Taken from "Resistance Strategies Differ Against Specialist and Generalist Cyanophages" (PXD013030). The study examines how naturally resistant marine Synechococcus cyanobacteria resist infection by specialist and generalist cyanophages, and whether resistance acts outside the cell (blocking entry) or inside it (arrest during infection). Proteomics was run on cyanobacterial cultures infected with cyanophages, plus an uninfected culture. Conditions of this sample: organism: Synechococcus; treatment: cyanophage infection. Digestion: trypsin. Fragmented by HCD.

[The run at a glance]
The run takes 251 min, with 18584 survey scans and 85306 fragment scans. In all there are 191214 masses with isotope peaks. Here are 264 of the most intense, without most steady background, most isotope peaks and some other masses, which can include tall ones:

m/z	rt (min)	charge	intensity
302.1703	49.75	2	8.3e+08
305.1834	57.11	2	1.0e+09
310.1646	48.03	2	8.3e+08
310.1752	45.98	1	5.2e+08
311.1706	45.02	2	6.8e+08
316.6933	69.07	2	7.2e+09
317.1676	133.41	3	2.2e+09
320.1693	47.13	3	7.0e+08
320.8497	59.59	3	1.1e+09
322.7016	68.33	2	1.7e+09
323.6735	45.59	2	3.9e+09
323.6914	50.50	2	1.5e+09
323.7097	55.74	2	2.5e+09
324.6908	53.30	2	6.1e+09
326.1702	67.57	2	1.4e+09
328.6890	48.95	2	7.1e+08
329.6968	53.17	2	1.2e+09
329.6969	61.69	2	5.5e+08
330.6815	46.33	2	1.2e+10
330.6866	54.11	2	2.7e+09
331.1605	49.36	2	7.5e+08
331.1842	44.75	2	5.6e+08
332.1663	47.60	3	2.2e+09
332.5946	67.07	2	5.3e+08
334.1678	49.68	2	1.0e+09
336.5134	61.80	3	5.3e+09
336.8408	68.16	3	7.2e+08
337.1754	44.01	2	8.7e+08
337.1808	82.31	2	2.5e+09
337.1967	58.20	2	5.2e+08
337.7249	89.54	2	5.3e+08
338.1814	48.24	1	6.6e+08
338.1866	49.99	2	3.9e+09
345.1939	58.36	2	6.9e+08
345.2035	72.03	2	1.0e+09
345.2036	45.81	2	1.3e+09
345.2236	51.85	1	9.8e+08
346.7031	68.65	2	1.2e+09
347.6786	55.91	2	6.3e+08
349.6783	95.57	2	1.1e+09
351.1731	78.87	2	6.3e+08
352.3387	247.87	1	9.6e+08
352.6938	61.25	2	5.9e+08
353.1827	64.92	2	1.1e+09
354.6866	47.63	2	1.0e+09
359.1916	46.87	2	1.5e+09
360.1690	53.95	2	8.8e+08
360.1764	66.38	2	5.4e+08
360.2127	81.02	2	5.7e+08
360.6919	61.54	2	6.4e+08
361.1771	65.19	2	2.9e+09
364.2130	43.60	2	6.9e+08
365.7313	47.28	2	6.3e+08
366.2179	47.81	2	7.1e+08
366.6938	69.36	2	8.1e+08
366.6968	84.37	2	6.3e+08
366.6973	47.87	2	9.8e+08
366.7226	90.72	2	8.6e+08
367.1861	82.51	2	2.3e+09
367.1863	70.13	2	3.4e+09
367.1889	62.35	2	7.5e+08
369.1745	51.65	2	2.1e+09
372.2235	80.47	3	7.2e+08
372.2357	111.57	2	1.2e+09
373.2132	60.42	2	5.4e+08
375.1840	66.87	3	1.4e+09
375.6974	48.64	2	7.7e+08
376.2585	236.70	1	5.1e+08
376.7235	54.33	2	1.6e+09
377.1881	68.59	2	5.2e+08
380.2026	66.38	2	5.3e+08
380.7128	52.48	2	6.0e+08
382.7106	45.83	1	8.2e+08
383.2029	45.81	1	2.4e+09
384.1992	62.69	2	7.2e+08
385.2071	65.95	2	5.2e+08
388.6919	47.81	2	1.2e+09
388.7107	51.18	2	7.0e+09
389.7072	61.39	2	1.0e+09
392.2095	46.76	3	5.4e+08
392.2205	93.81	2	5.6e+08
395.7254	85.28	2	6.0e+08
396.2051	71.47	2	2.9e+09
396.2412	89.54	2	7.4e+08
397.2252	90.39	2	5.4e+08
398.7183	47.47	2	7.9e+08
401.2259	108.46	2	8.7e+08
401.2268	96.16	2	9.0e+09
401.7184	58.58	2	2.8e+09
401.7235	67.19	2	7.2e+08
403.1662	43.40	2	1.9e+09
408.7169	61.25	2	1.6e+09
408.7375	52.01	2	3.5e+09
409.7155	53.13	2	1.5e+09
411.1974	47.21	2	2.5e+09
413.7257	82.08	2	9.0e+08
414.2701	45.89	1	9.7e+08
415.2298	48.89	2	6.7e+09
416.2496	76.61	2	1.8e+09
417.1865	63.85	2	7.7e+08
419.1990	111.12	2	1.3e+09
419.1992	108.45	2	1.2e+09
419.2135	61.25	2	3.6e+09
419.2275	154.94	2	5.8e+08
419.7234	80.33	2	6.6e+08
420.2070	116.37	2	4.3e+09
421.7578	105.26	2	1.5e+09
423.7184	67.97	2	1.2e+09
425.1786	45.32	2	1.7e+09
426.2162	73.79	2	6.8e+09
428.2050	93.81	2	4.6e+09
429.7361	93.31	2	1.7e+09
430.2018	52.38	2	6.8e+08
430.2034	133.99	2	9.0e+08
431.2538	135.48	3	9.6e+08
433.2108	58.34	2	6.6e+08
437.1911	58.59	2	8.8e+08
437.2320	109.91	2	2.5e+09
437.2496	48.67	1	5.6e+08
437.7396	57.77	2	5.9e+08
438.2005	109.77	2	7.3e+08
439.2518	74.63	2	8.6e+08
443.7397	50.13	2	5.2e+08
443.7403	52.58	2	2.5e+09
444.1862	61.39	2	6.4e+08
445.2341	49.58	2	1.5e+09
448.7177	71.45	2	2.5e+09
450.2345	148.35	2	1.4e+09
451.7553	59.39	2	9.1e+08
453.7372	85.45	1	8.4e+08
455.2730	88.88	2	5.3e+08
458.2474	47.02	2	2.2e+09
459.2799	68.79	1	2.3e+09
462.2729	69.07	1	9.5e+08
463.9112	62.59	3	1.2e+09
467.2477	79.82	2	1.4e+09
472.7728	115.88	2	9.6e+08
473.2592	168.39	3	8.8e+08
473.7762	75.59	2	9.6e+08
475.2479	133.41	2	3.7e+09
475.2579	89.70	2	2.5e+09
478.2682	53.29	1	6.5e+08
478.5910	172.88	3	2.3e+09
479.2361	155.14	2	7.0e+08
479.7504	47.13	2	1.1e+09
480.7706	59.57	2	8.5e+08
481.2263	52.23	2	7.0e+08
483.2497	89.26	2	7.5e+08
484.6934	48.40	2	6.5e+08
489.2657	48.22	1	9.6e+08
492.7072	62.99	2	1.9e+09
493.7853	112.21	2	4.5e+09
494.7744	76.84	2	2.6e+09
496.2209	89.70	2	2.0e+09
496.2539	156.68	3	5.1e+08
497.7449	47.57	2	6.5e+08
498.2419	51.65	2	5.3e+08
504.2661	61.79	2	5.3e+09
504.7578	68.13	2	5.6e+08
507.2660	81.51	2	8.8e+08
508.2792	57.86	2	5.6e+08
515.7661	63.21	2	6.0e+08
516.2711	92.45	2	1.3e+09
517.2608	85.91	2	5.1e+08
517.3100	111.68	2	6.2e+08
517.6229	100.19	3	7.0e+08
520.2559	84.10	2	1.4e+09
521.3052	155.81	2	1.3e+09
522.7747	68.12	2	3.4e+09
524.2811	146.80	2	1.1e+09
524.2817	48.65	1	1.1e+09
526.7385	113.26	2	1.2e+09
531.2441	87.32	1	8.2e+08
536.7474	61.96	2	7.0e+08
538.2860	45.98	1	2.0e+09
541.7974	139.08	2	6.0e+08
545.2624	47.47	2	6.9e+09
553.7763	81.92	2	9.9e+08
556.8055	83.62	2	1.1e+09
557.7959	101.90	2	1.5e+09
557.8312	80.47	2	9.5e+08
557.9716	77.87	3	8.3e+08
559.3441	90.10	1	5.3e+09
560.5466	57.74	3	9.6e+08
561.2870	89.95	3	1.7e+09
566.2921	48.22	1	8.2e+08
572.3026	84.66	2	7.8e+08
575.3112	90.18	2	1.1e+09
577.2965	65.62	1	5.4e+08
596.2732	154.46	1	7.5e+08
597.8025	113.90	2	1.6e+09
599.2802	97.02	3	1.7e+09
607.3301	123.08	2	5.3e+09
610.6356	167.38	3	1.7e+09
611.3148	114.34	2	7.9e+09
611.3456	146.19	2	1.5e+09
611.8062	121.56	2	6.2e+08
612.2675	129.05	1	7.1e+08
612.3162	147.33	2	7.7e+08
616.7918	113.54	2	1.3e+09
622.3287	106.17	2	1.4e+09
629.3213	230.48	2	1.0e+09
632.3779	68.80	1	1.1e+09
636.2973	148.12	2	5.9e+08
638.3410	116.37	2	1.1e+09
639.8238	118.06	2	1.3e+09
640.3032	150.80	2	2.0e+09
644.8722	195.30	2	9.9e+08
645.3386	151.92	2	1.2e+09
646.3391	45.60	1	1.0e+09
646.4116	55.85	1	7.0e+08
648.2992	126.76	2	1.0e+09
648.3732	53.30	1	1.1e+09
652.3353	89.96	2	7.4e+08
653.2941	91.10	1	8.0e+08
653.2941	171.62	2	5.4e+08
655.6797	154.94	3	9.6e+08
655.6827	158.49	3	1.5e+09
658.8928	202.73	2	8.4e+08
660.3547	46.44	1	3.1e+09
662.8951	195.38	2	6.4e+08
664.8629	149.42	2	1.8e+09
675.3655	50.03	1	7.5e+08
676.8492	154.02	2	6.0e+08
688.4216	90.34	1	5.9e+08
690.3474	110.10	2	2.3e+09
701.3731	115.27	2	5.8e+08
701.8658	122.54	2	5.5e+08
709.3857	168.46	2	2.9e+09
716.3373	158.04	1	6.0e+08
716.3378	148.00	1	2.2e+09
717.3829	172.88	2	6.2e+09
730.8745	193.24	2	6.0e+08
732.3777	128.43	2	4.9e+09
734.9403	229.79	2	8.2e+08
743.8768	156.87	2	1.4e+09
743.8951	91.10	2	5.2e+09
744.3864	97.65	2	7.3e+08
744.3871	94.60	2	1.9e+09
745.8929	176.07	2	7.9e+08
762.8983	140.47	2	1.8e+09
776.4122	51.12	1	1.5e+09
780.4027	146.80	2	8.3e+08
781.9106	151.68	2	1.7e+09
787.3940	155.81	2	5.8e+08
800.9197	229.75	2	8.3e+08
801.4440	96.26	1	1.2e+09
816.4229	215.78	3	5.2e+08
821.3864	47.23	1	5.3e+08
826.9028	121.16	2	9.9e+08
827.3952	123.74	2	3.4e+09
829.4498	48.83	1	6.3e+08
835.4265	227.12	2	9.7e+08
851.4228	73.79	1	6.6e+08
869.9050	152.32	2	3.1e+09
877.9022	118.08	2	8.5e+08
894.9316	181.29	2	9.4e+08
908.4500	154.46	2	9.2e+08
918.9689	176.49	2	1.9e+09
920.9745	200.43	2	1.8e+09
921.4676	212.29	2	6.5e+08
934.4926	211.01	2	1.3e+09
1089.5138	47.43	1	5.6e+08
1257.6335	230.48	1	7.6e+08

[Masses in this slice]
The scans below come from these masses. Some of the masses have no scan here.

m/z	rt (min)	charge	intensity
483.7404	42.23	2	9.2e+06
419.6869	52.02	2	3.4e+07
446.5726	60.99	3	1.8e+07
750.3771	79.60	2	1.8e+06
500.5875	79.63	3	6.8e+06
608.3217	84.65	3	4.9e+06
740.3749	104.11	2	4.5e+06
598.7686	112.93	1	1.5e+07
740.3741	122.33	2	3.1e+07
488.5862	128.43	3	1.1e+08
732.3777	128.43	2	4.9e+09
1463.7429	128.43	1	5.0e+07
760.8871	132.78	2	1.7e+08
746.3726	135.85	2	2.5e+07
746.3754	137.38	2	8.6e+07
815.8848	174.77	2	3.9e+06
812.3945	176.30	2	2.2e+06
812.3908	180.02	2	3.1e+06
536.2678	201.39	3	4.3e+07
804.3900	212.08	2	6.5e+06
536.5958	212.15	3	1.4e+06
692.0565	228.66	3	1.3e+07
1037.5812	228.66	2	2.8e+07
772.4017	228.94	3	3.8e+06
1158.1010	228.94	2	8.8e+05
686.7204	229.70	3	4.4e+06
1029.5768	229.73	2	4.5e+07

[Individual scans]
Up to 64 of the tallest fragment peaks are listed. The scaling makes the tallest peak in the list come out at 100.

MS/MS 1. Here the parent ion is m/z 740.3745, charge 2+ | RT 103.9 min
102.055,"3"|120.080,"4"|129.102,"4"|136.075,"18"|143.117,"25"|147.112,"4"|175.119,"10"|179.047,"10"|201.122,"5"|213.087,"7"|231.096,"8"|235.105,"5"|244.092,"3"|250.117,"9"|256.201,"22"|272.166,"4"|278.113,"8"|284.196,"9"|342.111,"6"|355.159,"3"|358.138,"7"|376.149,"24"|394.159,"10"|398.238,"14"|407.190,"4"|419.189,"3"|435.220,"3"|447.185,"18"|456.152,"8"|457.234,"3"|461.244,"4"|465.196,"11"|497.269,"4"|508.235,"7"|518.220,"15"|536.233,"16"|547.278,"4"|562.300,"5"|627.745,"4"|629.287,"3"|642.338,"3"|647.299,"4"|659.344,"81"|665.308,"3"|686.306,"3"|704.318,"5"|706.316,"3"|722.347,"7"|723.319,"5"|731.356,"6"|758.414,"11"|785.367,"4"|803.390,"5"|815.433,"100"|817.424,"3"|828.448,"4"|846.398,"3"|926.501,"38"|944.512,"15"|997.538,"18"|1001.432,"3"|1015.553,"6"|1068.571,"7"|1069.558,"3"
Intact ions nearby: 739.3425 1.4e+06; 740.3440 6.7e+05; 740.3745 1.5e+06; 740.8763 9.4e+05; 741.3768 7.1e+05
Proposed peptide: no reliable match

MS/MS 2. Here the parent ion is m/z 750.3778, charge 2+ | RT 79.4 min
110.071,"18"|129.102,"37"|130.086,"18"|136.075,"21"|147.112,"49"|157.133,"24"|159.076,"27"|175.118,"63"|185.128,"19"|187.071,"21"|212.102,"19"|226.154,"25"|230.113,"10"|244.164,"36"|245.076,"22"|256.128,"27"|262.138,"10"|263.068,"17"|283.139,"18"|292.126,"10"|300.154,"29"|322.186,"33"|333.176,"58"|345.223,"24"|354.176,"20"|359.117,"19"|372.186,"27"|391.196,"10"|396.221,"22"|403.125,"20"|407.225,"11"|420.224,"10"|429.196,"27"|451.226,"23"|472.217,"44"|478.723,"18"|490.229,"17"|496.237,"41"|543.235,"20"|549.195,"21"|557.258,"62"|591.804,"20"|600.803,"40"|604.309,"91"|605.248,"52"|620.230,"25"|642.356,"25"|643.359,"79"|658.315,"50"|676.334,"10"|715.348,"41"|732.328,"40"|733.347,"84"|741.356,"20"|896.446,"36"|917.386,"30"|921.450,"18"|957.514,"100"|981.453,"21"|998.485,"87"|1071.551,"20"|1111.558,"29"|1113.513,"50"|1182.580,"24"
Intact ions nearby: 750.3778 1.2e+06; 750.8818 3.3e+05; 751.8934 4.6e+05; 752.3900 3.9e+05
Proposed peptide: ALDENPKQPSC[+57.0215]LK
Confidence: secure
Assigned peaks: 147.112: y1; 420.224: y3; 604.309: y5; 957.514: y8; 1071.551: y9; 600.803: y10^2; 658.315: y11^2; 185.128: b2; 300.154: b3; 429.196: b4; 543.235: b5; 896.446: b8; 129.102: y1-H2O; 130.086: y1-NH3; 490.229: y4-NH3; 715.348: y6-NH3; 1182.580: y10-H2O; 591.804: y10-H2O^2; 157.133: a2; 359.117: DEN internal

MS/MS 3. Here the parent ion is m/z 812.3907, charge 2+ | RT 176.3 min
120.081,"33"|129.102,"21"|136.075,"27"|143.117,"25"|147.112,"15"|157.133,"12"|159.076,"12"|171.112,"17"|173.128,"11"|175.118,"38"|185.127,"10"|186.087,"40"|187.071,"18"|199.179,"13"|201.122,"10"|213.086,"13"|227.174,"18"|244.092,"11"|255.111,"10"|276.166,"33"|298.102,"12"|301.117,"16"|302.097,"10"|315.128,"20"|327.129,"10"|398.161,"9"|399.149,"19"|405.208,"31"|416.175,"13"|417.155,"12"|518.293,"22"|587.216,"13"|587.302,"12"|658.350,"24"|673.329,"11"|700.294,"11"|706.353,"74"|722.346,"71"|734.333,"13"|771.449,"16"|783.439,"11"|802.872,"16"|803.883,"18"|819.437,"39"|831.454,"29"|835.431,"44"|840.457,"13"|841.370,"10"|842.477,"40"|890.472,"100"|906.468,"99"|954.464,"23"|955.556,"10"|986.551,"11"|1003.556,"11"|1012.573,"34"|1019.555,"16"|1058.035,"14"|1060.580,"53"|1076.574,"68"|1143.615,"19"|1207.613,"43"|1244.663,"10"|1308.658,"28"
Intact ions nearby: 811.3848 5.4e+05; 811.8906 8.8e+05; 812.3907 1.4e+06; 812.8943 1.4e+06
Proposed peptide: ANETMGIALGM[+15.9949]IETR isolated at M+1
Confidence: favoured
Not ruled out: AN[+0.9840]ETMGIALGM[+15.9949]IETR [outside chance]
Assigned peaks under the best match: 175.118: y1; 276.166: y2; 405.208: y3; 518.293: y4; 722.346: y6; 835.431: y7; 906.468: y8; 1019.555: y9; 1076.574: y10; 1207.613: y11; 1308.658: y12; 186.087: b2; 315.128: b3; 416.175: b4; 658.350: y6-CH4SO; 955.556: y9-CH4SO; 1012.573: y10-CH4SO; 1143.615: y11-CH4SO; 1244.663: y12-CH4SO; 298.102: b3-NH3; 398.161: b4-H2O; 399.149: b4-NH3; 587.216: b6-NH3; 700.294: b7-NH3; 143.117: GI-CO internal; 157.133: IA-CO internal; 171.112: GI internal; 185.127: IA internal; 244.092: NE internal

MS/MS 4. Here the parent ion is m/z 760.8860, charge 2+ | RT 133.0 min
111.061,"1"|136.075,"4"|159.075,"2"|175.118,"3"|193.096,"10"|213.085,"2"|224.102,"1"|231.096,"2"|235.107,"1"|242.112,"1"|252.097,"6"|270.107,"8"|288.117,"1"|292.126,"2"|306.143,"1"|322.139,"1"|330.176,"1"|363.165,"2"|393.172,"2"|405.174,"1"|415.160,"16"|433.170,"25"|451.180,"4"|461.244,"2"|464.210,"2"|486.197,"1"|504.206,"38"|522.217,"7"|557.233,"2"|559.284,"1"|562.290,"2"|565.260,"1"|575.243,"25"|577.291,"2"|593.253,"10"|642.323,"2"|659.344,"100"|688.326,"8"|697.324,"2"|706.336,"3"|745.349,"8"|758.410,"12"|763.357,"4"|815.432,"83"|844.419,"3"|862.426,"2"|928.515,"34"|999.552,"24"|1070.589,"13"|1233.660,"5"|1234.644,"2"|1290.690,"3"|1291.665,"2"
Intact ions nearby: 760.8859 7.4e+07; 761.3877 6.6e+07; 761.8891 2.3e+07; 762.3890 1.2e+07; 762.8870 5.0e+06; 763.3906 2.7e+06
Proposed peptide: E[+57.0215]TYAALGVPTGSAAR
Confidence: uncertain
Not ruled out: [+57.0215]-ETYAALGVPTGSAAR [outside chance]
Assigned peaks under the best match: 175.118: y1; 461.244: y5; 562.290: y6; 659.344: y7; 330.176: y7^2; 758.410: y8; 815.432: y9; 928.515: y10; 999.552: y11; 1070.589: y12; 1233.660: y13; 288.117: b2; 451.180: b3; 522.217: b4; 593.253: b5; 706.336: b6; 763.357: b7; 862.426: b8; 642.323: y7-NH3; 270.107: b2-H2O; 433.170: b3-H2O; 504.206: b4-H2O; 575.243: b5-H2O; 688.326: b6-H2O; 745.349: b7-H2O; 844.419: b8-H2O; 159.075: a1; 565.260: a5; 235.107: YA internal; 306.143: YAA internal; 136.075: immonium Y

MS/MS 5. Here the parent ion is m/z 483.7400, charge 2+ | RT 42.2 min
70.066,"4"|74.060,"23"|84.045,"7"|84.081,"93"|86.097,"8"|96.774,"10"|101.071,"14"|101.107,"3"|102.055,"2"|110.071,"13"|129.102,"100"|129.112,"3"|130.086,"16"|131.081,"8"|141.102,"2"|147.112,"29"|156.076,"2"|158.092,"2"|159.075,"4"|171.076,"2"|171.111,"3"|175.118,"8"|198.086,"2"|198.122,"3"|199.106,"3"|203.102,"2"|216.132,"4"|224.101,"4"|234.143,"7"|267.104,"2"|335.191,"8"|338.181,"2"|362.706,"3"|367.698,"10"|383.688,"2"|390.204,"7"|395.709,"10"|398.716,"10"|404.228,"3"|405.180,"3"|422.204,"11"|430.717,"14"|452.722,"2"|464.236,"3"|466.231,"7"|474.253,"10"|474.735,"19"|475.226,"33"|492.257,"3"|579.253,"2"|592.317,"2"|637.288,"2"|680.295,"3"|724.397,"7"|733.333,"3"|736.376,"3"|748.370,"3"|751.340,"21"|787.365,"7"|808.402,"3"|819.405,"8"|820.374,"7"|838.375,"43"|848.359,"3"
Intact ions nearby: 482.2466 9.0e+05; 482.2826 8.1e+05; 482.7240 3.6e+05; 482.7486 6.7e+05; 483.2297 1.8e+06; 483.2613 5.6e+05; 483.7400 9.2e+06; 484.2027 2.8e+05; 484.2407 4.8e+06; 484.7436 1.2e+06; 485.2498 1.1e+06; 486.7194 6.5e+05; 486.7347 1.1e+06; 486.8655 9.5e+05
Proposed peptide: KSATDETSK
Confidence: secure
Assigned peaks: 147.112: y1; 234.143: y2; 335.191: y3; 464.236: y4; 579.253: y5; 751.340: y7; 838.375: y8; 216.132: b2; 733.333: b7; 820.374: b8; 129.102: y1-H2O; 130.086: y1-NH3; 198.122: b2-H2O; 199.106: b2-NH3; 101.107: a1; 474.735: p-H2O^2; 475.226: p-NH3^2; 74.060: immonium T; 84.045: immonium E-H2O; 84.081: immonium K-NH3; 102.055: immonium E

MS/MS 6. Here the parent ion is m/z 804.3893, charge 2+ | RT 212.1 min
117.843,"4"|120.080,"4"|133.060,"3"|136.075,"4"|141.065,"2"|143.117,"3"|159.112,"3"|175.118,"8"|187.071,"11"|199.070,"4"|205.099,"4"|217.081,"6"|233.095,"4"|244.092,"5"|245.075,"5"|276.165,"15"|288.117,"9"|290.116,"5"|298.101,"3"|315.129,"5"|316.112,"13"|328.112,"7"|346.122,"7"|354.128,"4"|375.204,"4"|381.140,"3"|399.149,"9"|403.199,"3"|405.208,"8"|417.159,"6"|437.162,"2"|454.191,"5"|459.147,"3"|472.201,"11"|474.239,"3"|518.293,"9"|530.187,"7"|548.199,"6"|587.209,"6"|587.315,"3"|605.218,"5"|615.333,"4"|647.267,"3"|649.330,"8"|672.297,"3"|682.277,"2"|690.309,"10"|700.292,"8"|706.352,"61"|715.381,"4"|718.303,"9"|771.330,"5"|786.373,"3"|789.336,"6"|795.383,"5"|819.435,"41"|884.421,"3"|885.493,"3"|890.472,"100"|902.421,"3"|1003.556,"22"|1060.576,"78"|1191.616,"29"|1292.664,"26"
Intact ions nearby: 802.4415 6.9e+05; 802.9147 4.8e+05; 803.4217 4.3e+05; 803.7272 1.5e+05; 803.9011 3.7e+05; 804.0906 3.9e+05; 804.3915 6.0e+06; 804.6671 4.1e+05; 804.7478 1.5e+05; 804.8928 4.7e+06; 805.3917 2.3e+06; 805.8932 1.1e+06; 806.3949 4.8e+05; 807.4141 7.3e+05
Proposed peptide: AN[+0.9840]ETMGIALGMIETR
Confidence: secure
Assigned peaks: 175.118: y1; 276.165: y2; 405.208: y3; 518.293: y4; 649.330: y5; 706.352: y6; 819.435: y7; 890.472: y8; 1003.556: y9; 1060.576: y10; 1191.616: y11; 1292.664: y12; 187.071: b2; 316.112: b3; 417.159: b4; 548.199: b5; 605.218: b6; 718.303: b7; 789.336: b8; 902.421: b9; 298.101: b3-H2O; 399.149: b4-H2O; 530.187: b5-H2O; 587.209: b6-H2O; 700.292: b7-H2O; 771.330: b8-H2O; 884.421: b9-H2O; 288.117: a3; 690.309: a7; 795.383: p-H2O^2; 205.099: TM-CO internal; 217.081: N[+0.9840]E-CO internal; 233.095: TM internal; 245.075: N[+0.9840]E internal; 290.116: TMG internal; 328.112: N[+0.9840]ET-H2O internal; 346.122: N[+0.9840]ET internal; 403.199: TMGI internal

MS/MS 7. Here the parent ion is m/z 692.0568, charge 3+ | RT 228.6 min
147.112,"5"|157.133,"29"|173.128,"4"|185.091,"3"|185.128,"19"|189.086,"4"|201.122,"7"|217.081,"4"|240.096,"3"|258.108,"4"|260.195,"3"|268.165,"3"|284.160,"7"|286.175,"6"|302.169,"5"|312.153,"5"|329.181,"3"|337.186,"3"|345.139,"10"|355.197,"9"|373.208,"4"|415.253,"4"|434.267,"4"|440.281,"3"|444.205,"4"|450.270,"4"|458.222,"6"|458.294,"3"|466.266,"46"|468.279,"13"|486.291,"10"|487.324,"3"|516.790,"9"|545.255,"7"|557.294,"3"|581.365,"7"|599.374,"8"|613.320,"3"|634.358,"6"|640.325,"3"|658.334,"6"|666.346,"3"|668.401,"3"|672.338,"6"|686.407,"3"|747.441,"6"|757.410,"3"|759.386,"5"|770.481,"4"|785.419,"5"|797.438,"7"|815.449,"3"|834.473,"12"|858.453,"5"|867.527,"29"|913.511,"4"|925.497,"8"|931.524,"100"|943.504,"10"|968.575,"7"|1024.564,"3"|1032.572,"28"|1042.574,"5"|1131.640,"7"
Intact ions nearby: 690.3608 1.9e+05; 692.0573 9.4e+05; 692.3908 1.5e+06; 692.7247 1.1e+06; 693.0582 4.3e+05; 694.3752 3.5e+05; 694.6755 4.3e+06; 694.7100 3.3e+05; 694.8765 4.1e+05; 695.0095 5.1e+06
Proposed peptide: ALTSLLSEQVTPSLM[+15.9949]NLLK
Confidence: probable
Assigned peaks: 147.112: y1; 260.195: y2; 487.324: y4; 634.358: y5; 747.441: y6; 834.473: y7; 931.524: y8; 466.266: y8^2; 1032.572: y9; 516.790: y9^2; 1131.640: y10; 185.128: b2; 286.175: b3; 373.208: b4; 486.291: b5; 599.374: b6; 686.407: b7; 815.449: b8; 943.504: b9; 1042.574: b10; 867.527: y8-CH4SO; 913.511: y8-H2O; 434.267: y8-CH4SO^2; 968.575: y9-CH4SO; 268.165: b3-H2O; 355.197: b4-H2O; 468.279: b5-H2O; 581.365: b6-H2O; 668.401: b7-H2O; 797.438: b8-H2O; 925.497: b9-H2O; 1024.564: b10-H2O; 157.133: a2; 458.294: a5; 173.128: SL-CO internal; 185.091: PS internal; 189.086: TS internal; 201.122: SL internal; 217.081: SE internal; 240.096: EQ-H2O internal; 258.108: EQ internal; 284.160: LTS-H2O internal; 302.169: LTS internal; 329.181: QVT internal; 345.139: SEQ internal; 415.253: LTSL internal; 444.205: SEQV internal; 458.222: LSEQ internal; 672.338: PSLM[+15.9949]NL internal

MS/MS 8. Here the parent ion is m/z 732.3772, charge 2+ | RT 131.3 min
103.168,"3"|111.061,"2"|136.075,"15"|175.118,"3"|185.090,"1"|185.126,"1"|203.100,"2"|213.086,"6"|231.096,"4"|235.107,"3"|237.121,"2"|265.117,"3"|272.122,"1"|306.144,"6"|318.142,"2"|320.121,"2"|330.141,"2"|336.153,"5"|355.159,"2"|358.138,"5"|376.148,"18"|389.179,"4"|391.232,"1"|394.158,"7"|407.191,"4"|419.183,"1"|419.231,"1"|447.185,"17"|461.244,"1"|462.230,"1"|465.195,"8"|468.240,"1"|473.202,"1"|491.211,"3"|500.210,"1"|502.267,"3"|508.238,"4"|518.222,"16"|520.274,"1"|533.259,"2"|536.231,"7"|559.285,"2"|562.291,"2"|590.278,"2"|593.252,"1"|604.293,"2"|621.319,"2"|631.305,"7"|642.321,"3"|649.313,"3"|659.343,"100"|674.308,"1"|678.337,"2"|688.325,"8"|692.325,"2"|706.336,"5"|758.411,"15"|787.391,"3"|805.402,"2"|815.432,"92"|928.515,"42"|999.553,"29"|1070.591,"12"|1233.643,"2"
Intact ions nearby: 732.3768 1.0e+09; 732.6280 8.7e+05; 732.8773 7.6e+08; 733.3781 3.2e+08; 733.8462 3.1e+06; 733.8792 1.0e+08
Proposed peptide: ETYAALGVPTGSAAR
Confidence: secure
Assigned peaks: 175.118: y1; 461.244: y5; 562.291: y6; 659.343: y7; 758.411: y8; 815.432: y9; 928.515: y10; 999.553: y11; 1070.591: y12; 1233.643: y13; 231.096: b2; 394.158: b3; 465.195: b4; 536.231: b5; 649.313: b6; 706.336: b7; 805.402: b8; 642.321: y7-NH3; 213.086: b2-H2O; 376.148: b3-H2O; 447.185: b4-H2O; 518.222: b5-H2O; 631.305: b6-H2O; 688.325: b7-H2O; 787.391: b8-H2O; 203.100: a2; 508.238: a5; 621.319: a6; 678.337: a7; 185.126: AL internal; 235.107: YA internal; 237.121: TY-CO internal; 265.117: TY internal; 306.144: YAA internal; 318.142: TYA-H2O internal; 336.153: TYA internal; 407.191: TYAA internal; 136.075: immonium Y

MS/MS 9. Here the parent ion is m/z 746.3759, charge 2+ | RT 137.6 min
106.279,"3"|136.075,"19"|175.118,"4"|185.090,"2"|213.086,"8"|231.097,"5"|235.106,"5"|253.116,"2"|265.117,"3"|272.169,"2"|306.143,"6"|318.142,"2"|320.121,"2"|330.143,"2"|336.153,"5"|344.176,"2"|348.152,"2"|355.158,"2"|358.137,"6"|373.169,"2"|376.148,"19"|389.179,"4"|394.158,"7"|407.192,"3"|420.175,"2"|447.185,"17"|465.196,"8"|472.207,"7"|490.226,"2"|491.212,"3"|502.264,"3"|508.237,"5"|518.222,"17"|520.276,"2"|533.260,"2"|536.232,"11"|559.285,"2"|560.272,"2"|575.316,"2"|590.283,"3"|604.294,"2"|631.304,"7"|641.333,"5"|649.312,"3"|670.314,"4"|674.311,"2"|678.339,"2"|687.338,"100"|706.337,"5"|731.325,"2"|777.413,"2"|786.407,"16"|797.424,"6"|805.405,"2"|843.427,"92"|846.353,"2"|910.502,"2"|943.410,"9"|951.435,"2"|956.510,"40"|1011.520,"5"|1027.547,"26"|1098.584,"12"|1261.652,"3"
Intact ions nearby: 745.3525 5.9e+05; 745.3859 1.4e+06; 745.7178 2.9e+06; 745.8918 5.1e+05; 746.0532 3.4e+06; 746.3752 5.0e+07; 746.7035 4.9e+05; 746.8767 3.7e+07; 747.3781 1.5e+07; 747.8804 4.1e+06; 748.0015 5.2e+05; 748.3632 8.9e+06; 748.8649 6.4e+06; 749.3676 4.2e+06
Relative to scan 8, the neutral mass is about 28.00 Da heavier. Recurring here: that scan's b2, b3, b4, b5, b6, b7, b8 and y1. Moved by the same mass: that scan's y6 to 590.283, y7 to 687.338, y8 to 786.407, y9 to 843.427, y10 to 956.510.
Proposed peptide: ETYAALGVPTGS[+27.9949]AAR
Confidence: favoured
Not ruled out: ETYAALGVPT[+27.9949]GSAAR [outside chance]
Assigned peaks under the best match: 175.118: y1; 590.283: y6; 687.338: y7; 344.176: y7^2; 786.407: y8; 843.427: y9; 956.510: y10; 1027.547: y11; 1098.584: y12; 1261.652: y13; 231.097: b2; 394.158: b3; 465.196: b4; 536.232: b5; 649.312: b6; 706.337: b7; 805.405: b8; 472.207: y5-NH3; 670.314: y7-NH3; 213.086: b2-H2O; 376.148: b3-H2O; 447.185: b4-H2O; 518.222: b5-H2O; 631.304: b6-H2O; 508.237: a5; 678.339: a7; 777.413: a8; 235.106: YA internal; 265.117: TY internal; 306.143: YAA internal; 318.142: TYA-H2O internal; 336.153: TYA internal; 407.192: TYAA internal; 136.075: immonium Y

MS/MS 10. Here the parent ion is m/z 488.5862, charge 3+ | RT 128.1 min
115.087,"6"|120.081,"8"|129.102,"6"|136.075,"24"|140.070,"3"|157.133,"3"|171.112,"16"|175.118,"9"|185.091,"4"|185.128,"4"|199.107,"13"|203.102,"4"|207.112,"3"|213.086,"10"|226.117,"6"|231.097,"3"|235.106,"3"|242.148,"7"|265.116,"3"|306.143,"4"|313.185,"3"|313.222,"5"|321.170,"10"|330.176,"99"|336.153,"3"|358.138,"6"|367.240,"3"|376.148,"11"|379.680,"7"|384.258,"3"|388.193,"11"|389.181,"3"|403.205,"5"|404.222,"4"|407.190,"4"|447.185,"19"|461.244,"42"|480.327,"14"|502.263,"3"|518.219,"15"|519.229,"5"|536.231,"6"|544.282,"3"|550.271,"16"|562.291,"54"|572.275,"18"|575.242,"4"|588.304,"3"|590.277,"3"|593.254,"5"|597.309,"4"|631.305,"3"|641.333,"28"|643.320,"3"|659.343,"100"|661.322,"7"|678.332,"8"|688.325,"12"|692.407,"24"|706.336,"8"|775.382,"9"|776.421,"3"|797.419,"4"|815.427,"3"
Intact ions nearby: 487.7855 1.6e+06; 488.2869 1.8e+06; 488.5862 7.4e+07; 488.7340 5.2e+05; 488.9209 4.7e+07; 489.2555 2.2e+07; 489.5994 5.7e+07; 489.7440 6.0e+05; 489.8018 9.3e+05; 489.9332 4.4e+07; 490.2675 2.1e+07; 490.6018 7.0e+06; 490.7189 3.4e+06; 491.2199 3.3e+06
The same neutral mass as scan 8, in a different charge state, but 3 min earlier. The peaks in common include that scan's b2, b5, b7, y1, y5, y6, y7 and y9.
Proposed peptide: ETYAALGVPTGSAAR
Confidence: secure
Assigned peaks: 175.118: y1; 404.222: y4; 461.244: y5; 562.291: y6; 659.343: y7; 330.176: y7^2; 815.427: y9; 231.097: b2; 536.231: b5; 706.336: b7; 544.282: y6-H2O; 641.333: y7-H2O; 321.170: y7-H2O^2; 797.419: y9-H2O; 213.086: b2-H2O; 376.148: b3-H2O; 447.185: b4-H2O; 518.219: b5-H2O; 631.305: b6-H2O; 688.325: b7-H2O; 203.102: a2; 157.133: AL-CO internal; 171.112: LG internal; 185.128: AL internal; 199.107: PT internal; 207.112: YA-CO internal; 235.106: YA internal; 242.148: ALG internal; 265.116: TY internal; 306.143: YAA internal; 313.185: AALG internal; 336.153: TYA internal; 407.190: TYAA internal; 136.075: immonium Y

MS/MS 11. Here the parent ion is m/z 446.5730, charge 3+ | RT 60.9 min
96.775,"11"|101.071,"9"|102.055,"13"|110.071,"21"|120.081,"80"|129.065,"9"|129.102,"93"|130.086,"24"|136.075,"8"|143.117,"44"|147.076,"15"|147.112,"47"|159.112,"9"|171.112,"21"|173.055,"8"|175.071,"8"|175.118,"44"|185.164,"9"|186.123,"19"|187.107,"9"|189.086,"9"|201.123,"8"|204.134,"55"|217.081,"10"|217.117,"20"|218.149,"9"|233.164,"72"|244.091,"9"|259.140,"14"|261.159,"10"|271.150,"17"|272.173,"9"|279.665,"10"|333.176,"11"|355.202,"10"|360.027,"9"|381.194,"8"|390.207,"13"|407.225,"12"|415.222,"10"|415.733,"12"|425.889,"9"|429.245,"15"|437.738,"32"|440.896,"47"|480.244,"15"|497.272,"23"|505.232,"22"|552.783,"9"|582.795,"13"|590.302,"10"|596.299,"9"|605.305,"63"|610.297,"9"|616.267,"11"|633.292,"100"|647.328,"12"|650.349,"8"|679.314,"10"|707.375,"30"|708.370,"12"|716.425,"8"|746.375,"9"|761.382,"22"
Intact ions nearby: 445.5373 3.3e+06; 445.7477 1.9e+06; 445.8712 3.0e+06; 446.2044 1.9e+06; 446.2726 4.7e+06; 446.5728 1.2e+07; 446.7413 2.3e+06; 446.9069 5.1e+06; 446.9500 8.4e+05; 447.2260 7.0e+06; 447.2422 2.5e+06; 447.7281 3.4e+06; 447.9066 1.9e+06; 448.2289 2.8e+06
Proposed peptide: KSETK[+57.0215]GGLFEGK
Confidence: favoured
Assigned peaks: 147.112: y1; 204.134: y2; 333.176: y3; 480.244: y4; 650.349: y6; 707.375: y7; 497.272: y9^2; 605.305: y11^2; 596.299: b11^2; 129.102: y1-H2O; 130.086: y1-NH3; 186.123: y2-H2O; 187.107: y2-NH3; 437.738: y8-H2O^2; 552.783: y10-H2O^2; 440.896: p-NH3^3; 102.055: immonium E; 120.081: immonium F

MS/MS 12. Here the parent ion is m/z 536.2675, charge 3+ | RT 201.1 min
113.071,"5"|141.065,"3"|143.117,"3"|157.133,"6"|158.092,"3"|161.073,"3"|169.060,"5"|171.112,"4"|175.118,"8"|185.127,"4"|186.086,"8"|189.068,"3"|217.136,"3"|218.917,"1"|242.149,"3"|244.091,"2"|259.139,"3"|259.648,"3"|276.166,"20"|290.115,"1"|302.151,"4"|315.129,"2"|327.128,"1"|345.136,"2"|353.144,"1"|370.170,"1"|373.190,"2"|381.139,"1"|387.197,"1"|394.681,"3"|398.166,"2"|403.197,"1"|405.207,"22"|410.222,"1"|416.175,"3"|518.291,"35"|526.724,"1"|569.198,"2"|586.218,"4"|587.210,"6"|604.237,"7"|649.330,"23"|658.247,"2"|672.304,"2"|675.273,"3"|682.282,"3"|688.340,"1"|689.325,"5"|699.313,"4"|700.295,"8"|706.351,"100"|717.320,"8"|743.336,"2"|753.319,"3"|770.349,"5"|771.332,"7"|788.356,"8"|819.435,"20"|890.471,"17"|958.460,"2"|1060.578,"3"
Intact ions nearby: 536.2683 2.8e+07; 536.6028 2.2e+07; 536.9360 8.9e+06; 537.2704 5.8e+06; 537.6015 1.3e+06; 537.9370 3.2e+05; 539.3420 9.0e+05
Against scan 6, the neutral mass is about 0.98 Da lighter. Shared peaks include scan 6's y2, y3, y4, y5, y6, y7, y8 and y10. Moved by the same mass: that scan's b2 to 186.086, b3 to 315.129, b4 to 416.175, b6 to 604.237, b7 to 717.320.
Proposed peptide: ANETMGIALGMIETR
Confidence: secure
Assigned peaks: 175.118: y1; 276.166: y2; 405.207: y3; 518.291: y4; 259.648: y4^2; 649.330: y5; 706.351: y6; 819.435: y7; 410.222: y7^2; 890.471: y8; 1060.578: y10; 186.086: b2; 315.129: b3; 416.175: b4; 604.237: b6; 717.320: b7; 788.356: b8; 958.460: b10; 259.139: y2-NH3; 387.197: y3-H2O; 688.340: y6-H2O; 689.325: y6-NH3; 169.060: b2-NH3; 398.166: b4-H2O; 587.210: b6-NH3; 699.313: b7-H2O; 700.295: b7-NH3; 770.349: b8-H2O; 771.332: b8-NH3; 158.092: a2; 143.117: GI-CO internal; 157.133: IA-CO internal; 161.073: MG-CO internal; 171.112: GI internal; 185.127: IA internal; 189.068: MG internal; 242.149: GIA internal; 244.091: NE internal; 290.115: TMG internal; 302.151: MGI internal; 327.128: NET-H2O internal; 345.136: NET internal; 373.190: MGIA internal; 403.197: TMGI internal

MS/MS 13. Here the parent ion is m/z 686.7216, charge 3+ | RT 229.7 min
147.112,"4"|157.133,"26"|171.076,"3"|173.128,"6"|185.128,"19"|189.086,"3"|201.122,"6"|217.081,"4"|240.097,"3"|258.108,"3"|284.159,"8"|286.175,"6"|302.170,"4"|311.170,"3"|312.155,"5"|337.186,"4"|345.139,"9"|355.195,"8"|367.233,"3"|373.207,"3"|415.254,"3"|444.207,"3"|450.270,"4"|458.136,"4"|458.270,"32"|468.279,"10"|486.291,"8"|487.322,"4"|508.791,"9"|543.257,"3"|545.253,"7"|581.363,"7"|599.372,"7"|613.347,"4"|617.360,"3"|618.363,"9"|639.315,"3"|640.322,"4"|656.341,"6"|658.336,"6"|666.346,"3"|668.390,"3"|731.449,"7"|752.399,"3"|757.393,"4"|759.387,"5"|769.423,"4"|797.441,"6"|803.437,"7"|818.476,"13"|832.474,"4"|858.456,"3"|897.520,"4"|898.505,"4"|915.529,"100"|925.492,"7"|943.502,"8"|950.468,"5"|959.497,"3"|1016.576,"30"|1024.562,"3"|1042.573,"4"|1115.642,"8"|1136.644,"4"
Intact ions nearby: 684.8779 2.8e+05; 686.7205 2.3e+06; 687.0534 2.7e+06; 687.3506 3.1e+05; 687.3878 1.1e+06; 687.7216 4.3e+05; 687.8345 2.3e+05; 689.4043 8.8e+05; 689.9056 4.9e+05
Compared with scan 7, the neutral mass is about 16.01 Da lighter. Shared peaks include scan 7's b3, b4, b5, b6, b9, b10, y1 and y4. Shifted by that mass, divided by the ion's charge: scan 7's y5 to 618.363, y6 to 731.449, y7 to 818.476, y8 to 915.529, y8^2 to 458.270.
Proposed peptide: ALTSLLSEQVTPSLMNLLK
Confidence: secure
Assigned peaks: 147.112: y1; 487.322: y4; 618.363: y5; 731.449: y6; 818.476: y7; 915.529: y8; 458.270: y8^2; 1016.576: y9; 508.791: y9^2; 1115.642: y10; 185.128: b2; 286.175: b3; 373.207: b4; 486.291: b5; 599.372: b6; 943.502: b9; 1042.573: b10; 897.520: y8-H2O; 898.505: y8-NH3; 613.347: y11-H2O^2; 355.195: b4-H2O; 468.279: b5-H2O; 581.363: b6-H2O; 668.390: b7-H2O; 797.441: b8-H2O; 925.492: b9-H2O; 1024.562: b10-H2O; 157.133: a2; 171.076: TS-H2O internal; 173.128: SL-CO internal; 189.086: TS internal; 201.122: SL internal; 217.081: SE internal; 240.097: EQ-H2O internal; 258.108: EQ internal; 284.159: LTS-H2O internal; 302.170: LTS internal; 345.139: SEQ internal; 415.254: LTSL internal; 444.207: SEQV internal; 543.257: PSLMN internal; 656.341: PSLMNL internal

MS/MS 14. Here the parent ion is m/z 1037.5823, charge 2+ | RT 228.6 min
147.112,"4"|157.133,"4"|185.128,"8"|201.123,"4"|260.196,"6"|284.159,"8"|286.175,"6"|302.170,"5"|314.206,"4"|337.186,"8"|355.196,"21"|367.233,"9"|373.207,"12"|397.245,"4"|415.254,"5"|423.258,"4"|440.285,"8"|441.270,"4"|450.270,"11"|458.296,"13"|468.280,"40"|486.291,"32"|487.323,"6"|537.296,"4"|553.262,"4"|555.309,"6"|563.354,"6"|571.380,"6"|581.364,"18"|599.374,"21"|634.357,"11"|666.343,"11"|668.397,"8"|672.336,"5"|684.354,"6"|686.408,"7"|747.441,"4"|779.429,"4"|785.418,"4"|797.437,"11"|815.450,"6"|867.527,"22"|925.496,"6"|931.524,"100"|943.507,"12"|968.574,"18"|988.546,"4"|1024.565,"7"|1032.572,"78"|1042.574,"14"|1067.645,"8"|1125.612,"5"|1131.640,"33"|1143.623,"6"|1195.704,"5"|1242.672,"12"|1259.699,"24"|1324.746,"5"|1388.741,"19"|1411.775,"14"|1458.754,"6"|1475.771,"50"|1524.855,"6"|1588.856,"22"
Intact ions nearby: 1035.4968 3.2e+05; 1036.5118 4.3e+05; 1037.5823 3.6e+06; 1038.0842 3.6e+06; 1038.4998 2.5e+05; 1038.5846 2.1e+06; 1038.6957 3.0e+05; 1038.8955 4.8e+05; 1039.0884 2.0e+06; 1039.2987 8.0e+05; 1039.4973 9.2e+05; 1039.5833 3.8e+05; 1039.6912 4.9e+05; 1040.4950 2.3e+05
The same neutral mass as scan 7, at another charge and at about the same time. Shared peaks include that scan's y1, y2, y4, y5, y6, y8, y9 and y10.
Proposed peptide: ALTSLLSEQVTPSLM[+15.9949]NLLK
Confidence: probable
Assigned peaks: 147.112: y1; 260.196: y2; 487.323: y4; 634.357: y5; 747.441: y6; 931.524: y8; 1032.572: y9; 1131.640: y10; 1259.699: y11; 1388.741: y12; 1475.771: y13; 1588.856: y14; 185.128: b2; 286.175: b3; 373.207: b4; 486.291: b5; 599.374: b6; 686.408: b7; 815.450: b8; 943.507: b9; 1042.574: b10; 1143.623: b11; 867.527: y8-CH4SO; 968.574: y9-CH4SO; 1067.645: y10-CH4SO; 1195.704: y11-CH4SO; 1242.672: y11-NH3; 1324.746: y12-CH4SO; 1411.775: y13-CH4SO; 1458.754: y13-NH3; 1524.855: y14-CH4SO; 355.196: b4-H2O; 468.280: b5-H2O; 581.364: b6-H2O; 668.397: b7-H2O; 797.437: b8-H2O; 925.496: b9-H2O; 1024.565: b10-H2O; 1125.612: b11-H2O; 157.133: a2; 458.296: a5; 571.380: a6; 201.123: SL internal; 284.159: LTS-H2O internal; 302.170: LTS internal; 314.206: SLL internal; 415.254: LTSL internal; 672.336: PSLM[+15.9949]NL internal

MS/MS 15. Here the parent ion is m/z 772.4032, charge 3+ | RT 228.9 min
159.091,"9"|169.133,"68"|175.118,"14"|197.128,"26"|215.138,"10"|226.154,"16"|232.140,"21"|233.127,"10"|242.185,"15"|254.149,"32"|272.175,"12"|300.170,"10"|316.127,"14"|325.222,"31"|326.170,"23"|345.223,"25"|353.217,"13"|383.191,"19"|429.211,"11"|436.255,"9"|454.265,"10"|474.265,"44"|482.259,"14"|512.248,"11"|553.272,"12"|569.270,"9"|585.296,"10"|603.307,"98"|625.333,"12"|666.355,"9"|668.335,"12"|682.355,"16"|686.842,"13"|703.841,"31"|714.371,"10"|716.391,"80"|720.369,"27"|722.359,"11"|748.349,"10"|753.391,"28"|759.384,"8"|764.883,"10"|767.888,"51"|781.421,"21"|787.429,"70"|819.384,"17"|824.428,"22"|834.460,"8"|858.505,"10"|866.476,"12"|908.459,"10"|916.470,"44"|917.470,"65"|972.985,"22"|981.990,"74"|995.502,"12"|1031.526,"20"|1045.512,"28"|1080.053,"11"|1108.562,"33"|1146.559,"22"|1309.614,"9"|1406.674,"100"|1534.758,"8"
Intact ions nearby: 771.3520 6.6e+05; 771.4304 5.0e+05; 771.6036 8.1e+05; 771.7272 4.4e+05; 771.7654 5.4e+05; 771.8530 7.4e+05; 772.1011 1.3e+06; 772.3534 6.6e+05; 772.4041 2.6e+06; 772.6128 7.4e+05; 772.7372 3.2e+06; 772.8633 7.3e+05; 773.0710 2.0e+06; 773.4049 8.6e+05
Proposed peptide: VGPVEWLKPYTEEALEELGR
Confidence: secure
Assigned peaks: 175.118: y1; 232.140: y2; 345.223: y3; 474.265: y4; 603.307: y5; 716.391: y6; 787.429: y7; 916.470: y8; 1045.512: y9; 1146.559: y10; 1309.614: y11; 1406.674: y12; 703.841: y12^2; 1534.758: y13; 767.888: y13^2; 824.428: y14^2; 917.470: y15^2; 981.990: y16^2; 1031.526: y17^2; 1080.053: y18^2; 720.369: y18^3; 1108.562: y19^2; 254.149: b3; 353.217: b4; 482.259: b5; 668.335: b6; 781.421: b7; 764.883: b13^2; 585.296: y5-H2O; 908.459: y15-H2O^2; 972.985: y16-H2O^2; 226.154: a3; 325.222: a4; 454.265: a5; 169.133: PV-CO internal; 197.128: PV internal; 242.185: LK internal; 272.175: WL-CO internal; 300.170: WL internal; 316.127: EW internal; 326.170: PVE internal; 383.191: GPVE internal; 429.211: EWL internal; 512.248: PVEW internal; 625.333: PVEWL internal; 159.091: immonium W

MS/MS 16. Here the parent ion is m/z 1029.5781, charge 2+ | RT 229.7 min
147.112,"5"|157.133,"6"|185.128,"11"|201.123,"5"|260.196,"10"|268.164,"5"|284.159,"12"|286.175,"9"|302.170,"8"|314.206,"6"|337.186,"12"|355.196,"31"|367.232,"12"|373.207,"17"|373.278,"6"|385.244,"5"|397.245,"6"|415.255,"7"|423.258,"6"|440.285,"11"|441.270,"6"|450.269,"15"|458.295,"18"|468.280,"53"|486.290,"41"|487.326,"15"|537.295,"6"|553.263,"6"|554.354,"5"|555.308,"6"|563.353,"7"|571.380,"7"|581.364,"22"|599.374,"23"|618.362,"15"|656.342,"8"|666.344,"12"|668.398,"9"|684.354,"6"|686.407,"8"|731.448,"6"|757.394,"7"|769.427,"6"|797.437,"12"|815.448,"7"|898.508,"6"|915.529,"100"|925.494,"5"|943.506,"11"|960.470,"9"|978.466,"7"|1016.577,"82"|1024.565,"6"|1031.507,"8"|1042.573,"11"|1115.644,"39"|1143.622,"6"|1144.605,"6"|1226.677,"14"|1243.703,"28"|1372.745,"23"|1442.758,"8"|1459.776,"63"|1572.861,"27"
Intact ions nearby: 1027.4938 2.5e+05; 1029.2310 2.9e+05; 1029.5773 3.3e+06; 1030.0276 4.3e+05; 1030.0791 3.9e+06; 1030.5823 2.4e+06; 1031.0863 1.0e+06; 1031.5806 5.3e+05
The same neutral mass as scan 13, in a different charge state and at about the same time. Shared peaks include that scan's b10, y1, y4, y5, y6, y8, y9 and y10.
Proposed peptide: ALTSLLSEQVTPSLMNLLK
Confidence: secure
Assigned peaks: 147.112: y1; 260.196: y2; 373.278: y3; 487.326: y4; 618.362: y5; 731.448: y6; 915.529: y8; 1016.577: y9; 1115.644: y10; 1243.703: y11; 1372.745: y12; 1459.776: y13; 1572.861: y14; 185.128: b2; 286.175: b3; 373.207: b4; 486.290: b5; 599.374: b6; 686.407: b7; 815.448: b8; 943.506: b9; 1042.573: b10; 1143.622: b11; 898.508: y8-NH3; 1226.677: y11-NH3; 1442.758: y13-NH3; 268.164: b3-H2O; 355.196: b4-H2O; 468.280: b5-H2O; 581.364: b6-H2O; 668.398: b7-H2O; 797.437: b8-H2O; 925.494: b9-H2O; 1024.565: b10-H2O; 157.133: a2; 458.295: a5; 571.380: a6; 201.123: SL internal; 284.159: LTS-H2O internal; 302.170: LTS internal; 314.206: SLL internal; 415.255: LTSL internal; 656.342: PSLMNL internal

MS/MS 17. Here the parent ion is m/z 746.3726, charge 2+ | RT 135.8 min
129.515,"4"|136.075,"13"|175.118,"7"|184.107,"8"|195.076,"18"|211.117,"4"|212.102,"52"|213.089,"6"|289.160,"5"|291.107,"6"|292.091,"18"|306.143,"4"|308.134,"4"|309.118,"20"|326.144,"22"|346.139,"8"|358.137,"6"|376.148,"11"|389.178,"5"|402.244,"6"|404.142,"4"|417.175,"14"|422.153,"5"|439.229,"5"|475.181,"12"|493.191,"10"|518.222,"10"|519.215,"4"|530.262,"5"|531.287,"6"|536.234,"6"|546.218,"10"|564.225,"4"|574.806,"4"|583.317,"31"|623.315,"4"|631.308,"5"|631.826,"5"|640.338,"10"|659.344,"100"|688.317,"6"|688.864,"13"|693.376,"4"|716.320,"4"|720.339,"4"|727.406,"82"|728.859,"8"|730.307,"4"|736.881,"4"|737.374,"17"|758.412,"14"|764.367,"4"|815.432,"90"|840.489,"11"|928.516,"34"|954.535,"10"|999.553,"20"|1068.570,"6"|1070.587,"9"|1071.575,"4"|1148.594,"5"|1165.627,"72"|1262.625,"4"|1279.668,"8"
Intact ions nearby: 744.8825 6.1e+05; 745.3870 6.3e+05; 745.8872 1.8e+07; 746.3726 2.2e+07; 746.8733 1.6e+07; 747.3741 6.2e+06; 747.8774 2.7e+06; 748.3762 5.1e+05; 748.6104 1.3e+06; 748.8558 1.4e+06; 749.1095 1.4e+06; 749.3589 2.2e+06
Relative to scan 8, this peptide measures about 27.99 Da heavier. Recurring here: scan 8's y1, y7, y8, y9, y10, y11 and y12. Shifted by that mass: that scan's b3 to 422.153, b4 to 493.191, b5 to 564.225.
Proposed peptide: ET[+27.9949]YAALGVPTGSAAR
Confidence: uncertain
Not ruled out: [+27.9949]-ETYAALGVPTGSAAR [outside chance]
Assigned peaks under the best match: 175.118: y1; 659.344: y7; 758.412: y8; 815.432: y9; 928.516: y10; 999.553: y11; 1070.587: y12; 422.153: b3; 493.191: b4; 564.225: b5; 404.142: b3-H2O; 475.181: b4-H2O; 546.218: b5-H2O; 716.320: b7-H2O; 536.234: a5; 306.143: YAA internal; 136.075: immonium Y

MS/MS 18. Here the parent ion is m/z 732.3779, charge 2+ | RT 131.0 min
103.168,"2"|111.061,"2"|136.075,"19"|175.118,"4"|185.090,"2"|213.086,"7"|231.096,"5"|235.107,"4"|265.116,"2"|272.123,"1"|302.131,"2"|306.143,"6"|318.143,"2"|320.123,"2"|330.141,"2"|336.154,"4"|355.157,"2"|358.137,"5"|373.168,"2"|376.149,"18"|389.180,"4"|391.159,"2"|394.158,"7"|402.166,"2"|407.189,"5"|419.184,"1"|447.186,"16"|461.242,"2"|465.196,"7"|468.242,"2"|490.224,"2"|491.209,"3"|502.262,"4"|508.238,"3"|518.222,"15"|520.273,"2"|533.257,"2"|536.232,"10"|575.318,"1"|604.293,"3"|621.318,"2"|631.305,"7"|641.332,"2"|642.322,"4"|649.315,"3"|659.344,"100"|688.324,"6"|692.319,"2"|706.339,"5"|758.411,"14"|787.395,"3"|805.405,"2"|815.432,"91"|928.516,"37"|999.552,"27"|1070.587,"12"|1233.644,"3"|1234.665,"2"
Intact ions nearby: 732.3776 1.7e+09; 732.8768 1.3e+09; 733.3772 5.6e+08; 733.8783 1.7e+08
The same precursor as scan 8 and at about the same time. The peaks in common include scan 8's y5, y7, y8, y9, y10, y11, y12 and y13.
Proposed peptide: ETYAALGVPTGSAAR
Confidence: secure
Assigned peaks: 175.118: y1; 461.242: y5; 659.344: y7; 758.411: y8; 815.432: y9; 928.516: y10; 999.552: y11; 1070.587: y12; 1233.644: y13; 231.096: b2; 394.158: b3; 465.196: b4; 536.232: b5; 649.315: b6; 706.339: b7; 805.405: b8; 641.332: y7-H2O; 642.322: y7-NH3; 213.086: b2-H2O; 376.149: b3-H2O; 447.186: b4-H2O; 518.222: b5-H2O; 631.305: b6-H2O; 688.324: b7-H2O; 787.395: b8-H2O; 508.238: a5; 621.318: a6; 235.107: YA internal; 265.116: TY internal; 306.143: YAA internal; 318.143: TYA-H2O internal; 336.154: TYA internal; 407.189: TYAA internal; 136.075: immonium Y

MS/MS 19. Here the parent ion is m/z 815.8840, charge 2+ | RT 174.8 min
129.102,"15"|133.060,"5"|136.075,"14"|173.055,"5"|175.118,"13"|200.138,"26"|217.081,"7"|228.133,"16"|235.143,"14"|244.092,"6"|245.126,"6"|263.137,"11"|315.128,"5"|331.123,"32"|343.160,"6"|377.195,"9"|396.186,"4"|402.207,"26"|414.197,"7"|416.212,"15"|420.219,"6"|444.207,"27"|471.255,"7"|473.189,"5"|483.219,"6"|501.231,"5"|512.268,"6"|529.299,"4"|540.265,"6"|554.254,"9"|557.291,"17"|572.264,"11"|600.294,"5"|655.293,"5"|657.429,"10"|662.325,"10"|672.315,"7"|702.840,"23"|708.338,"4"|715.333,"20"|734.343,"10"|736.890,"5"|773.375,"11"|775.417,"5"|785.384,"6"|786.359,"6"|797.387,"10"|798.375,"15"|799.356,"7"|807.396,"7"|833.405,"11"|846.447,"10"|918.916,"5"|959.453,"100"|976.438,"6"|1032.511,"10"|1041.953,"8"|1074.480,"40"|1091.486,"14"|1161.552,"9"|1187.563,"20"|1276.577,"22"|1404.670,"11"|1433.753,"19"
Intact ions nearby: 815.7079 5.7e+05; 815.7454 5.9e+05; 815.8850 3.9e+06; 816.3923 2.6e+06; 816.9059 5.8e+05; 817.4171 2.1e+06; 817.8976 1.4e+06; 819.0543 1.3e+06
Proposed peptide: TDNLLDPFPEEANR
Confidence: secure
Assigned peaks: 175.118: y1; 715.333: y6; 959.453: y8; 1074.480: y9; 1187.563: y10; 217.081: b2; 331.123: b3; 444.207: b4; 557.291: b5; 672.315: b6; 540.265: b5-NH3; 655.293: b6-NH3; 416.212: a4; 529.299: a5; 315.128: EAN internal; 343.160: DNL internal

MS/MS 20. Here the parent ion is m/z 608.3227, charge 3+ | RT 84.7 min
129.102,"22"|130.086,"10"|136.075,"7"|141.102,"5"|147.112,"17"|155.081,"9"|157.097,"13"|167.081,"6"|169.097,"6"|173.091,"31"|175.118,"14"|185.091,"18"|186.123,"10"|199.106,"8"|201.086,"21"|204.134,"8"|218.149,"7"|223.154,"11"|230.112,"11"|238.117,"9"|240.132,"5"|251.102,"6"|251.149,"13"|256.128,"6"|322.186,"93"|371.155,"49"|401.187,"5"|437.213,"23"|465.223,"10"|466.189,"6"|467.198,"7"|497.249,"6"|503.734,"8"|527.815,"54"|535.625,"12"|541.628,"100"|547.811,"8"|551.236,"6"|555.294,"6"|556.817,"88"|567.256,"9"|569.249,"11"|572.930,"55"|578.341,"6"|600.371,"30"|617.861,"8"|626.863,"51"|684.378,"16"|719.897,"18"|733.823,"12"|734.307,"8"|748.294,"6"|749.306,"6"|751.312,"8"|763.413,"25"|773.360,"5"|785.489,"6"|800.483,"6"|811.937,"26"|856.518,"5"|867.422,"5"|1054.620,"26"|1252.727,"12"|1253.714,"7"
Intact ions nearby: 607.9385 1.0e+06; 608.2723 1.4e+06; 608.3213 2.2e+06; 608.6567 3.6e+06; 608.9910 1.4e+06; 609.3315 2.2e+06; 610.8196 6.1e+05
Proposed peptide: AEPSADPTPTAK[+57.0215]PAATLK
Confidence: probable
Assigned peaks: 147.112: y1; 600.371: y6; 785.489: y7; 856.518: y8; 1054.620: y10; 527.815: y10^2; 578.341: y11^2; 1252.727: y12; 626.863: y12^2; 684.378: y13^2; 719.897: y14^2; 763.413: y15^2; 811.937: y16^2; 541.628: y16^3; 201.086: b2; 129.102: y1-H2O; 130.086: y1-NH3; 617.861: y12-H2O^2; 173.091: a2; 238.117: PSA-H2O internal; 240.132: PAA internal; 256.128: PSA internal; 371.155: PSAD internal

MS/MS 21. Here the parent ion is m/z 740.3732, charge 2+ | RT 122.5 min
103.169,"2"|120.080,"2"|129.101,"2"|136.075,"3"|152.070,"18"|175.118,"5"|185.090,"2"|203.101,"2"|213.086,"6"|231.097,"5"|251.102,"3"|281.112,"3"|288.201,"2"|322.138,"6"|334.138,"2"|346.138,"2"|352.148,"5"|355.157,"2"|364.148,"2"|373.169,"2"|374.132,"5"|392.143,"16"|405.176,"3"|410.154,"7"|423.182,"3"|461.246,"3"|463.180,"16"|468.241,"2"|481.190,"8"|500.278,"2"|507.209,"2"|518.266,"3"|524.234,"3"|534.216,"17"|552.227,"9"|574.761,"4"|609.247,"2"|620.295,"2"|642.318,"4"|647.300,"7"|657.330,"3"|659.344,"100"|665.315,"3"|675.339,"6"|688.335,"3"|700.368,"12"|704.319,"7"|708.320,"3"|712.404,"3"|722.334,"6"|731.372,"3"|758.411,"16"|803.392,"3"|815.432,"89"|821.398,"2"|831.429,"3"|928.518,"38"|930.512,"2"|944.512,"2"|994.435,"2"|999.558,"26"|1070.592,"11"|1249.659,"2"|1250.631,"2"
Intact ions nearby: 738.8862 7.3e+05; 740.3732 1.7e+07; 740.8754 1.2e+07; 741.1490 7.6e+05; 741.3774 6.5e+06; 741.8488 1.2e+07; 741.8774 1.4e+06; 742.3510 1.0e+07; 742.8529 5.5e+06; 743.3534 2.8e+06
Proposed peptide: no peptide assigned

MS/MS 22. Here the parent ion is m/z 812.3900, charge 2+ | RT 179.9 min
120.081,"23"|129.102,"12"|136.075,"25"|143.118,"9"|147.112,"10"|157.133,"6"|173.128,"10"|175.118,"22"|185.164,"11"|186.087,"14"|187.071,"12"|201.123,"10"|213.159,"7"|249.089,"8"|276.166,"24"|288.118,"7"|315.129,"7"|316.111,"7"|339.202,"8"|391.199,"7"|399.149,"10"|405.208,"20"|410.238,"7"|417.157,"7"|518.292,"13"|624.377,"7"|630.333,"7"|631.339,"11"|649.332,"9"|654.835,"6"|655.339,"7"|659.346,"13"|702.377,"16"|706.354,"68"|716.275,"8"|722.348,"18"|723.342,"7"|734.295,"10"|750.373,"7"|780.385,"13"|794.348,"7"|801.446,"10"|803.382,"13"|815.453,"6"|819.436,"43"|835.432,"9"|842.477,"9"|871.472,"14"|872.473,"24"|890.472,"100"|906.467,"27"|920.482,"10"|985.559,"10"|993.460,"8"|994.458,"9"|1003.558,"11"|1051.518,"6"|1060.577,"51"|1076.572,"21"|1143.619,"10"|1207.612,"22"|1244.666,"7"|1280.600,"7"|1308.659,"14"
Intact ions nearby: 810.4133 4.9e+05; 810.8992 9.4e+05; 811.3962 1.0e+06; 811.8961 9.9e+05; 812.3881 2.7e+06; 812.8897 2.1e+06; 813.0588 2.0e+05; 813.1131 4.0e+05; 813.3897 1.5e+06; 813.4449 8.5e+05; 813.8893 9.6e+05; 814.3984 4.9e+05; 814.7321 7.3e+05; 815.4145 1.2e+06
Relative to scan 6, the neutral mass is about 16.00 Da heavier. The peaks in common include scan 6's y3, y4, y5, y6, y7, y8, y9 and y10. Moved by the same mass: that scan's b7 to 734.295, y11 to 1207.612, y12 to 1308.659.
Proposed peptide: AN[+0.9840]ETM[+15.9949]GIALGMIETR
Confidence: probable
Assigned peaks: 175.118: y1; 276.166: y2; 405.208: y3; 518.292: y4; 649.332: y5; 706.354: y6; 819.436: y7; 890.472: y8; 1003.558: y9; 1060.577: y10; 1207.612: y11; 1308.659: y12; 654.835: y12^2; 187.071: b2; 316.111: b3; 417.157: b4; 734.295: b7; 1143.619: y11-CH4SO; 1244.666: y12-CH4SO; 399.149: b4-H2O; 288.118: a3; 780.385: p-CH4SO^2; 803.382: p-H2O^2; 249.089: TM[+15.9949] internal; 655.339: y12^2 M+1

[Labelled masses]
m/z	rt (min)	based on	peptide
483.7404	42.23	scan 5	KSATDETSK
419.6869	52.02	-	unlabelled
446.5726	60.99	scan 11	KSETK[+57.0215]GGLFEGK (uncertain)
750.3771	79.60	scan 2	ALDENPKQPSC[+57.0215]LK
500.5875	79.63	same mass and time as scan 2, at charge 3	ALDENPKQPSC[+57.0215]LK
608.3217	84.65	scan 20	AEPSADPTPTAK[+57.0215]PAATLK
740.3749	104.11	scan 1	unlabelled
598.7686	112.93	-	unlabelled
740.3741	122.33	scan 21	unlabelled
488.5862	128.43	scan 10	ETYAALGVPTGSAAR
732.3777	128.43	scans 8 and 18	ETYAALGVPTGSAAR
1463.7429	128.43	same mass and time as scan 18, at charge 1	ETYAALGVPTGSAAR
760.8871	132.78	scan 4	E[+57.0215]TYAALGVPTGSAAR (only a guess)
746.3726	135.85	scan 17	ET[+27.9949]YAALGVPTGSAAR (uncertain)
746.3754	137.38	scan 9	ETYAALGVPTGS[+27.9949]AAR (site uncertain)
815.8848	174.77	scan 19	TDNLLDPFPEEANR
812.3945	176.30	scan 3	ANETMGIALGM[+15.9949]IETR isolated at M+1 (uncertain)
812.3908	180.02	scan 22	AN[+0.9840]ETM[+15.9949]GIALGMIETR
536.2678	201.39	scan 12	ANETMGIALGMIETR
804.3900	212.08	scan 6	AN[+0.9840]ETMGIALGMIETR
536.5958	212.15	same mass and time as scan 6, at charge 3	AN[+0.9840]ETMGIALGMIETR
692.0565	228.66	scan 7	ALTSLLSEQVTPSLM[+15.9949]NLLK
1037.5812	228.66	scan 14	ALTSLLSEQVTPSLM[+15.9949]NLLK
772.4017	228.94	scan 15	VGPVEWLKPYTEEALEELGR
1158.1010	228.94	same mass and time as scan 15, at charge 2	VGPVEWLKPYTEEALEELGR
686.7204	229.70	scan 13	ALTSLLSEQVTPSLMNLLK
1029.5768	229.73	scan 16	ALTSLLSEQVTPSLMNLLK